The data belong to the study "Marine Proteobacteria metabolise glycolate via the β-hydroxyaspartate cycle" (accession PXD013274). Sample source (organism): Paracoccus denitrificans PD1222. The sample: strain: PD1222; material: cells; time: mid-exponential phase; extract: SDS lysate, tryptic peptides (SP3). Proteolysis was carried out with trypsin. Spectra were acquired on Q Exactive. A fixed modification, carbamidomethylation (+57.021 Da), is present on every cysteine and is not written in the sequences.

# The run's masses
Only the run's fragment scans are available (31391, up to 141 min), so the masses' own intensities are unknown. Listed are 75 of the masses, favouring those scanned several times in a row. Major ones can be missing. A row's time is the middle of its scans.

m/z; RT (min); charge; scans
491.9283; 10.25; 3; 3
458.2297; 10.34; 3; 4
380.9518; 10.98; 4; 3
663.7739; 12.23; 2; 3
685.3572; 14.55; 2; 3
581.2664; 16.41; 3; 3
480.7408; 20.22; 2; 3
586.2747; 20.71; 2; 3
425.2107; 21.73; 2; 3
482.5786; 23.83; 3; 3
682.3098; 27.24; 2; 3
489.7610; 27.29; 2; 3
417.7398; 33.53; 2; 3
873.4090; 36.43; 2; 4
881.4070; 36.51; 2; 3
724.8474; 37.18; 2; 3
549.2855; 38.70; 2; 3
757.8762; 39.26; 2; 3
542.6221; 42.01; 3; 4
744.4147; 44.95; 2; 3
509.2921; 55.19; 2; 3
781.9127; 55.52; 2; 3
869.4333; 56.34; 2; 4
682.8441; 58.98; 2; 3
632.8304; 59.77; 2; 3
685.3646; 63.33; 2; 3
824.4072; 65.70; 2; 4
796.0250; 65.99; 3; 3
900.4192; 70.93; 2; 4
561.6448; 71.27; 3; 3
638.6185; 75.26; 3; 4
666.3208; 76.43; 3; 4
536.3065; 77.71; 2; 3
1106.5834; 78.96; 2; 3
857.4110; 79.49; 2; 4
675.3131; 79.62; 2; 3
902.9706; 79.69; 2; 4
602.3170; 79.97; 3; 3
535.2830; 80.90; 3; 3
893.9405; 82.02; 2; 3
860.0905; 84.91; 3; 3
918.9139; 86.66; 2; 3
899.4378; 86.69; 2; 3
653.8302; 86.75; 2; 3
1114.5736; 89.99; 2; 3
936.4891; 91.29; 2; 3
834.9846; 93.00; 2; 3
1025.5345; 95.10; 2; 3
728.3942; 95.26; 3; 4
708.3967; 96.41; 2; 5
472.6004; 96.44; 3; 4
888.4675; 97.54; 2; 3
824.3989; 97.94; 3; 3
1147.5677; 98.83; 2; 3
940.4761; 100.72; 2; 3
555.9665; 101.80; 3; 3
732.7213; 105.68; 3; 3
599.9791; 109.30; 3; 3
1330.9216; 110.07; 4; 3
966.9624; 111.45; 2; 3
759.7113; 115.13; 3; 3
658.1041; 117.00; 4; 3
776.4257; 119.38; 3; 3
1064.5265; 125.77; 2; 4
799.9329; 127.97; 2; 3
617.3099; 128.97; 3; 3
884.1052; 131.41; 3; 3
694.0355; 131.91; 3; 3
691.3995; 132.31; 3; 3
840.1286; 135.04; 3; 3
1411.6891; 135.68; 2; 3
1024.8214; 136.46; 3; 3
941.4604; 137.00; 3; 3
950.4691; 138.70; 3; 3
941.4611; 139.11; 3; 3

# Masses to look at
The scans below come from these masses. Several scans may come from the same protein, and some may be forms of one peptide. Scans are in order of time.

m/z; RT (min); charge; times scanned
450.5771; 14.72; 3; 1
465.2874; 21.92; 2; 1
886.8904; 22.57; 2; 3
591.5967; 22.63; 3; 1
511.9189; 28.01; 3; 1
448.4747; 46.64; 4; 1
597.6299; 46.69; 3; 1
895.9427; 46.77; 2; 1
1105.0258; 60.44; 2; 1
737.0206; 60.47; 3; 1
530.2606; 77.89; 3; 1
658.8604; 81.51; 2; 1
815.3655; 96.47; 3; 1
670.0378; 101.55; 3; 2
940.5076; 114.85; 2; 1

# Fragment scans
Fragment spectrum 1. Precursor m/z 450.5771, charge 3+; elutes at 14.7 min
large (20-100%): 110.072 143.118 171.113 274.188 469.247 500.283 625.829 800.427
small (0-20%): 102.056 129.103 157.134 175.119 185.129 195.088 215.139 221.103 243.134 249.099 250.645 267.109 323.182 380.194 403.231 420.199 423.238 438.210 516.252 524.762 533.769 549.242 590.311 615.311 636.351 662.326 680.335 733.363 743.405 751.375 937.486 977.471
First choice: VALEHGKDPEVR (99%)
Source protein: DUF305 domain-containing protein (Pden_0926, A1B0J3)
What each peak is: 500.283 y4, 469.247 y8²⁺, 143.118 a2, 274.188 y2, 625.829 y11²⁺, 110.072 imm(H), 800.427 y7, 171.113 b2, 590.311 y10²⁺, 175.119 y1, 438.210 int(HGKD), 157.134 int(AL-CO), 250.645 y4²⁺, 533.769 y9²⁺, 267.109 int(EH), 615.311 y5, 524.762 y9-H2O²⁺, 195.088 int(HG), 185.129 int(AL), 380.194 int(LEH), 249.099 int(EH-H2O), 937.486 y8, 323.182 int(HGK), 743.405 y6, 215.139 int(LE-CO), 403.231 y3, 102.056 imm(E), 243.134 int(LE)

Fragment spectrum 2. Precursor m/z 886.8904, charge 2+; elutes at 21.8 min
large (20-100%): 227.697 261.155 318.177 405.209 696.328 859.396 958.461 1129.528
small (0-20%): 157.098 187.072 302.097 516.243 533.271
First choice: VGEDDQGNVYYQSGGGK (99%)
Source protein: NADH:ubiquinone oxidoreductase 17.2 kD subunit (Pden_1267, A1B1H8)
What each peak is: 405.209 y5, 696.328 y7, 859.396 y8, 1129.528 y11, 318.177 y4, 261.155 y3, 958.461 y9, 157.098 b2, 302.097 int(GED), 533.271 y6, 187.072 int(GE), 516.243 y6-NH3

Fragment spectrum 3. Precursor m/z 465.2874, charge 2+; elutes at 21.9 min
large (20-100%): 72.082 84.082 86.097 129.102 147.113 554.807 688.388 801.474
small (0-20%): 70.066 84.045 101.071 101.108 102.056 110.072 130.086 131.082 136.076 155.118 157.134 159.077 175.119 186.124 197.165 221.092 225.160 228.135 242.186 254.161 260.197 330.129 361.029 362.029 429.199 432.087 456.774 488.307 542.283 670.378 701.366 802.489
First choice: KLAEEVIK (99%)
Source protein: DUF305 domain-containing protein (Pden_0926, A1B0J3)
What each peak is: 129.102 y1-H2O, 84.082 imm(K-NH3), 86.097 imm(L/I), 147.113 y1, 72.082 imm(V), 688.388 y6, 801.474 y7, 130.086 y1-NH3, 456.774 precursor-NH3²⁺, 260.197 y2, 429.199 int(AEEV), 670.378 b6, 84.045 imm(E-H2O), 101.108 a1, 330.129 int(AEE), 102.056 imm(E), 488.307 y4, 225.160 b2-NH3, 242.186 b2

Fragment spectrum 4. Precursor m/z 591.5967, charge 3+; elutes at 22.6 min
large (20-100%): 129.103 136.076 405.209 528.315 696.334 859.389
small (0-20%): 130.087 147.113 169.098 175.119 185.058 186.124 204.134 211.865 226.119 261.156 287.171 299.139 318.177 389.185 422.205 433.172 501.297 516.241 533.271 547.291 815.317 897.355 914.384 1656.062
Same neutral mass as scan 2, in a different charge state. Shared peaks include scan 2's y3, y4, y5, y6, y7 and y8.
First choice: VGEDDQGNVYYQSGGGK (99%)
Source protein: NADH:ubiquinone oxidoreductase 17.2 kD subunit (Pden_1267, A1B1H8)
What each peak is: 136.076 imm(Y), 696.334 y7, 859.389 y8, 129.103 a2, 405.209 y5, 516.241 y6-NH3, 815.317 b8, 533.271 y6, 318.177 y4, 204.134 y2, 186.124 y2-H2O, 914.384 b9, 147.113 y1, 261.156 y3, 130.087 y1-NH3, 897.355 b9-NH3

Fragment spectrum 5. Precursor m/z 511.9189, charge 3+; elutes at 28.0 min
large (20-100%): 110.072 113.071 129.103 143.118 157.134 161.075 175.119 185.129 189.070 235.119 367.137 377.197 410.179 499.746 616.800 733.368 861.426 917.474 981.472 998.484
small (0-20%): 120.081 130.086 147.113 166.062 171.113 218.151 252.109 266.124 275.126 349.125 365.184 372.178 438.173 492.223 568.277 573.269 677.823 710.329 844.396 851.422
First choice: GMIPHHQGAIDMAR (99%)
Source protein: DUF305 domain-containing protein (Pden_0926, A1B0J3)
What each peak is: 110.072 imm(H), 235.119 int(PH), 157.134 int(AI-CO), 189.070 b2, 161.075 a2, 998.484 y9, 861.426 y8, 733.368 y7, 616.800 y11²⁺, 377.197 y3, 175.119 y1, 499.746 y9²⁺, 185.129 int(AI), 492.223 y4, 568.277 y10²⁺, 372.178 int(PHH), 275.126 int(HH), 266.124 int(HQ), 844.396 y8-NH3

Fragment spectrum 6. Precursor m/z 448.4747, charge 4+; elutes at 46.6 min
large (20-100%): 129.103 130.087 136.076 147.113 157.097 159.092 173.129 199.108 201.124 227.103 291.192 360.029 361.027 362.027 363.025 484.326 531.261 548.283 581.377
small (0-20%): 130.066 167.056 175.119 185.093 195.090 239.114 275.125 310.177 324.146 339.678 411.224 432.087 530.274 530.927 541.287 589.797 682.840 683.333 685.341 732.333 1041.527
First choice: ISPEWHGWLHHTYK (99%)
Source protein: NADH:ubiquinone oxidoreductase 17.2 kD subunit (Pden_1267, A1B1H8)
What each peak is: 173.129 a2, 129.103 y1-H2O, 147.113 y1, 201.124 b2, 199.108 int(PE-CO), 136.076 imm(Y), 531.261 y4-NH3, 227.103 int(PE), 130.087 y1-NH3, 548.283 y4, 159.092 imm(W), 157.097 int(SP-CO), 530.927 y12³⁺, 324.146 int(WH), 310.177 y2, 589.797 y9²⁺, 1041.527 y8, 411.224 y3, 685.341 y5, 682.840 y10²⁺, 195.090 int(HG), 185.093 int(SP), 239.114 int(HT), 275.125 int(HH), 530.274 y4-H2O

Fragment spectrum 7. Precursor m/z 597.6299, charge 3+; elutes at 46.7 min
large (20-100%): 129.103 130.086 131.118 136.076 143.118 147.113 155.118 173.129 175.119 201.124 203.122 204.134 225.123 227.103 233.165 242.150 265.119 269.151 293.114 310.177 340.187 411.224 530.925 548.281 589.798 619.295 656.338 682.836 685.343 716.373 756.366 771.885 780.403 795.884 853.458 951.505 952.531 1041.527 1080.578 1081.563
Same neutral mass as scan 6, at another charge and at about the same time. Recurring here: scan 6's y2, y3, y4, y5, y8, y9²⁺, y10²⁺ and y12³⁺.
First choice: ISPEWHGWLHHTYK (99%)
Source protein: NADH:ubiquinone oxidoreductase 17.2 kD subunit (Pden_1267, A1B1H8)
What each peak is: 129.103 y1-H2O, 173.129 a2, 136.076 imm(Y), 201.124 b2, 147.113 y1, 530.925 y12³⁺, 548.281 y4, 1041.527 y8, 589.798 y9²⁺, 795.884 y12²⁺, 411.224 y3, 685.343 y5, 682.836 y10²⁺, 130.086 y1-NH3, 310.177 y2

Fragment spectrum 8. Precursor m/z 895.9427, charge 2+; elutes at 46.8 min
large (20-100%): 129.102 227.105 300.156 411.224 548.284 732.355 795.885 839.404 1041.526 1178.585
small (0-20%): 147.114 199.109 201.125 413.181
The same neutral mass as scan 6, at another charge and at about the same time. Recurring here: scan 6's b2, y1, y3, y4 and y8.
First choice: ISPEWHGWLHHTYK (99%)
Source protein: NADH:ubiquinone oxidoreductase 17.2 kD subunit (Pden_1267, A1B1H8)
What each peak is: 1178.585 y9, 1041.526 y8, 795.885 y12²⁺, 548.284 y4, 411.224 y3, 227.105 int(PE), 129.102 y1-H2O, 839.404 y13²⁺, 732.355 b6-H2O, 147.114 y1, 413.181 int(PEW), 201.125 b2, 199.109 int(PE-CO)

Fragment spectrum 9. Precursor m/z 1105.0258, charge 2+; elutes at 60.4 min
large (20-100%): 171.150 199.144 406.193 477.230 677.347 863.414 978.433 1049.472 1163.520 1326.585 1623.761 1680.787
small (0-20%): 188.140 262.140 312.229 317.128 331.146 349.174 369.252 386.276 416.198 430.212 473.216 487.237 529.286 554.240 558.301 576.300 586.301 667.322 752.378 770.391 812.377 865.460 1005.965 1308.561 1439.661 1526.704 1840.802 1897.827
First choice: VVIGCGPSIYNADGETVAGSDK (99%)
Source protein: DUF2853 family protein (Pden_2684, A1B5H7)
What each peak is: 1326.585 y13, 199.144 b2, 477.230 y5, 1163.520 y12, 863.414 y9, 406.193 y4, 1623.761 y16, 1049.472 y11, 978.433 y10, 1680.787 y17, 171.150 a2, 677.347 y7, 1897.827 y19, 576.300 y6, 349.174 y3, 865.460 b9-H2O, 1439.661 y14, 331.146 int(IGC), 369.252 b4, 262.140 y2, 430.212 int(VIGC), 752.378 b8-H2O, 312.229 b3, 1840.802 y18, 1005.965 y20²⁺, 770.391 b8, 1308.561 y13-H2O, 812.377 y16²⁺, 586.301 b6, 529.286 b5, 1526.704 y15

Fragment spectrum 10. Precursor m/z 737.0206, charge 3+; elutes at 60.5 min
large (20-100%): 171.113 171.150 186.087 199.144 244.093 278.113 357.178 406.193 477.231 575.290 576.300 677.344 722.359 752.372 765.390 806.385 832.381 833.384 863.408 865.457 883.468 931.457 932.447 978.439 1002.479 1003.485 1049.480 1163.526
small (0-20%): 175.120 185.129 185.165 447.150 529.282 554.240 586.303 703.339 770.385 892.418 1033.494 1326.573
Same neutral mass as scan 9, in a different charge state and at about the same time. Shared peaks include that scan's y5, y6, y7, y9, y10, y11, y12 and y13.
First choice: VVIGCGPSIYNADGETVAGSDK (99%)
Source protein: DUF2853 family protein (Pden_2684, A1B5H7)
What each peak is: 477.231 y5, 863.408 y9, 199.144 b2, 978.439 y10, 677.344 y7, 171.150 a2, 1049.480 y11, 406.193 y4, 278.113 int(YN), 1163.526 y12, 576.300 y6, 883.468 b9, 865.457 b9-H2O, 832.381 y17-NH3²⁺, 806.385 y8, 244.093 int(ADG), 171.113 int(IG), 752.372 b8-H2O, 186.087 int(NA), 529.282 b5, 770.385 b8, 1326.573 y13, 586.303 b6

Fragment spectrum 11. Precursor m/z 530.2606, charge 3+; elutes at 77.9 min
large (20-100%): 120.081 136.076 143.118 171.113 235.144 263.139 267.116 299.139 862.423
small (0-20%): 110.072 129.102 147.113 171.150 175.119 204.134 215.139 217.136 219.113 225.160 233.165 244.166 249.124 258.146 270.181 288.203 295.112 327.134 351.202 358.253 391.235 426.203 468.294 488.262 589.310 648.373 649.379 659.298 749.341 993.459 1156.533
First choice: AVVYYMLCTHFGK (99%)
Source protein: DUF2853 family protein (Pden_2684, A1B5H7)
What each peak is: 136.076 imm(Y), 143.118 a2, 171.113 b2, 235.144 int(VY-CO), 299.139 int(YY-CO), 120.081 imm(F), 263.139 int(VY), 267.116 int(YM-CO), 862.423 y7, 993.459 y8, 327.134 int(YY), 129.102 y1-H2O, 749.341 y6, 147.113 y1, 1156.533 y9, 351.202 y3, 204.134 y2, 488.262 y4, 110.072 imm(H), 295.112 int(YM), 270.181 b3, 589.310 y5, 426.203 int(VYY)

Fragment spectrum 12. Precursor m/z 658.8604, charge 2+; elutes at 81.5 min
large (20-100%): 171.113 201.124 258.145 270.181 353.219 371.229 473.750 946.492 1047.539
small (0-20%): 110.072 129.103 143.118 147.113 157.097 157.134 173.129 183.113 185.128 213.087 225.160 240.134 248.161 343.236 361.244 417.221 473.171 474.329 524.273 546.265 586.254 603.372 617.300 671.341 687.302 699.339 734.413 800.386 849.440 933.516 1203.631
First choice: LGVTPDMELLTK (99%)
Source protein: DUF2853 family protein (Pden_2684, A1B5H7)
What each peak is: 946.492 y8, 473.750 y8²⁺, 171.113 b2, 270.181 b3, 201.124 int(VT), 1047.539 y9, 258.145 int(GVT), 371.229 b4, 353.219 b4-H2O, 586.254 int(PDMEL), 524.273 y9²⁺, 129.103 y1-H2O, 248.161 y2, 849.440 y7, 734.413 y6, 474.329 y4, 240.134 int(GVT-H2O), 473.171 int(PDME), 699.339 int(PDMELL), 173.129 int(VT-CO), 1203.631 y11, 361.244 y3, 147.113 y1, 157.097 int(GV), 343.236 y3-H2O, 183.113 int(VT-H2O), 213.087 int(PD), 143.118 a2, 603.372 y5
Probable second peptide in the scan: ALLAIHGQELAELAEANGR, 3+, precursor 659.36. Ions: 185.128 b2, 417.221 y4, 546.265 y5, 617.300 y6, 933.516 b9

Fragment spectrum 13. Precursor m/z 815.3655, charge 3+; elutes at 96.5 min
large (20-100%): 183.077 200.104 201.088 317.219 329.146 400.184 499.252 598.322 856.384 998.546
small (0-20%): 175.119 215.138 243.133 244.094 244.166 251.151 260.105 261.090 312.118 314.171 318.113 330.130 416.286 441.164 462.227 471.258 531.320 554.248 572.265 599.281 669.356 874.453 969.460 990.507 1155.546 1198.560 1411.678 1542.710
First choice: AQEAEIEMMQQWLEQHDKAE (99%)
Source protein: DUF305 domain-containing protein (Pden_0926, A1B0J3)
What each peak is: 200.104 b2, 183.077 b2-NH3, 400.184 b4, 329.146 b3, 201.088 y2-H2O, 856.384 y7, 969.460 y8, 312.118 b3-NH3, 1542.710 y12, 330.130 int(EAE), 1155.546 y9, 462.227 y4, 1411.678 y11, 243.133 int(EI), 599.281 y5, 261.090 int(EM), 215.138 int(EI-CO), 314.171 int(AEI), 260.105 int(MQ)

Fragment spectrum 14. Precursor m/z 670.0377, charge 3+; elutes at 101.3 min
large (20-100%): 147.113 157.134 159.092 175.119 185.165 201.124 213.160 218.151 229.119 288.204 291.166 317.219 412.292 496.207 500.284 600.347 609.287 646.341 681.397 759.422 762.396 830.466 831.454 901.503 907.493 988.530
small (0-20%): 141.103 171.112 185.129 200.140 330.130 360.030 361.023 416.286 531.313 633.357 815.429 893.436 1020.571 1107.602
First choice: KLGLPDGPELSAAIDDVVAK (99%)
Source protein: DUF2853 family protein (Pden_2684, A1B5H7)
What each peak is: 830.466 y8, 646.341 y6, 759.422 y7, 907.493 b9, 988.530 y10, 412.292 b4, 609.287 int(PDGPEL), 147.113 y1, 157.134 int(AI-CO), 901.503 y9, 317.219 y3, 229.119 int(ID), 681.397 b7, 201.124 y2-NH3, 218.151 y2, 496.207 int(PDGPE), 141.103 b3-H2O²⁺, 200.140 y2-H2O, 1107.602 b11, 185.129 int(AI), 171.112 int(LG), 1020.571 b10, 531.313 y5, 330.130 int(DDV), 416.286 y4

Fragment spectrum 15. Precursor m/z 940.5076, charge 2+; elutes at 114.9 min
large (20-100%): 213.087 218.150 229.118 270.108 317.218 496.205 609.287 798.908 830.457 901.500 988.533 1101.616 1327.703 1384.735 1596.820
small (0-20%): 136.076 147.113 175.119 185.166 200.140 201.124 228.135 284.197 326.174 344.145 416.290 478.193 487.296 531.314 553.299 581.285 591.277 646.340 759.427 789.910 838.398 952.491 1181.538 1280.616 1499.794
Compared with scan 14, the neutral mass is about 128.09 Da lighter. Recurring here: scan 14's y3, y4, y5, y6, y7, y8, y9 and y10. Moved by the same mass: scan 14's b4 to 284.197 (b3 here), b7 to 553.299 (b6 here).
First choice: LGLPDGPELSAAIDDVVAK (99%)
Source protein: DUF2853 family protein (Pden_2684, A1B5H7)
What each peak is: 798.908 y16²⁺, 988.533 y10, 218.150 y2, 609.287 int(PDGPEL), 229.118 int(ID), 901.500 y9, 317.218 y3, 1596.820 y16, 1384.735 y14, 213.087 int(PD), 270.108 int(PDG), 1101.616 y11, 1327.703 y13, 830.457 y8, 496.205 int(PDGPE), 646.340 y6, 284.197 b3, 759.427 y7, 344.145 int(IDD), 147.113 y1, 531.314 y5, 201.124 y2-NH3, 200.140 y2-H2O, 553.299 b6, 789.910 y16-H2O²⁺, 416.290 y4, 326.174 int(LPD)

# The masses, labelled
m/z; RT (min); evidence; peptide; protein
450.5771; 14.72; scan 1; VALEHGKDPEVR; DUF305 domain-containing protein (A1B0J3)
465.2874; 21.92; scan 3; KLAEEVIK; DUF305 domain-containing protein (A1B0J3)
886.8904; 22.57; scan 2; VGEDDQGNVYYQSGGGK; NADH:ubiquinone oxidoreductase 17.2 kD subunit (A1B1H8)
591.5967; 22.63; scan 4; VGEDDQGNVYYQSGGGK; NADH:ubiquinone oxidoreductase 17.2 kD subunit (A1B1H8)
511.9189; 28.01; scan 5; GMIPHHQGAIDMAR; DUF305 domain-containing protein (A1B0J3)
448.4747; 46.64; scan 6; ISPEWHGWLHHTYK; NADH:ubiquinone oxidoreductase 17.2 kD subunit (A1B1H8)
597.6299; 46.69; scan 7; ISPEWHGWLHHTYK; NADH:ubiquinone oxidoreductase 17.2 kD subunit (A1B1H8)
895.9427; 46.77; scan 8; ISPEWHGWLHHTYK; NADH:ubiquinone oxidoreductase 17.2 kD subunit (A1B1H8)
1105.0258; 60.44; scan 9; VVIGCGPSIYNADGETVAGSDK; DUF2853 family protein (A1B5H7)
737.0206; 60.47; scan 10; VVIGCGPSIYNADGETVAGSDK; DUF2853 family protein (A1B5H7)
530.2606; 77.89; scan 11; AVVYYMLCTHFGK; DUF2853 family protein (A1B5H7)
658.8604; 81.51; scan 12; LGVTPDMELLTK; DUF2853 family protein (A1B5H7)
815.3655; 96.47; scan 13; AQEAEIEMMQQWLEQHDKAE; DUF305 domain-containing protein (A1B0J3)
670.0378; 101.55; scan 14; KLGLPDGPELSAAIDDVVAK; DUF2853 family protein (A1B5H7)
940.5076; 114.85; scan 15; LGLPDGPELSAAIDDVVAK; DUF2853 family protein (A1B5H7)

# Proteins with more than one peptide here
- Scans 1, 3, 5 and 13: 4 peptides of DUF305 domain-containing protein (Pden_0926, A1B0J3). These scans cover residues 64-117 of its 117 residues.
- Scans 2, 4, 6, 7 and 8: 2 peptides of NADH:ubiquinone oxidoreductase 17.2 kD subunit (Pden_1267, A1B1H8). These scans cover residues 29-45 and 60-73 of its 124 residues.
- Scans 9, 10, 11, 12, 14 and 15: 5 peptides of DUF2853 family protein (Pden_2684, A1B5H7). These scans cover residues 19-52, 66-85 and 96-108 of its 113 residues.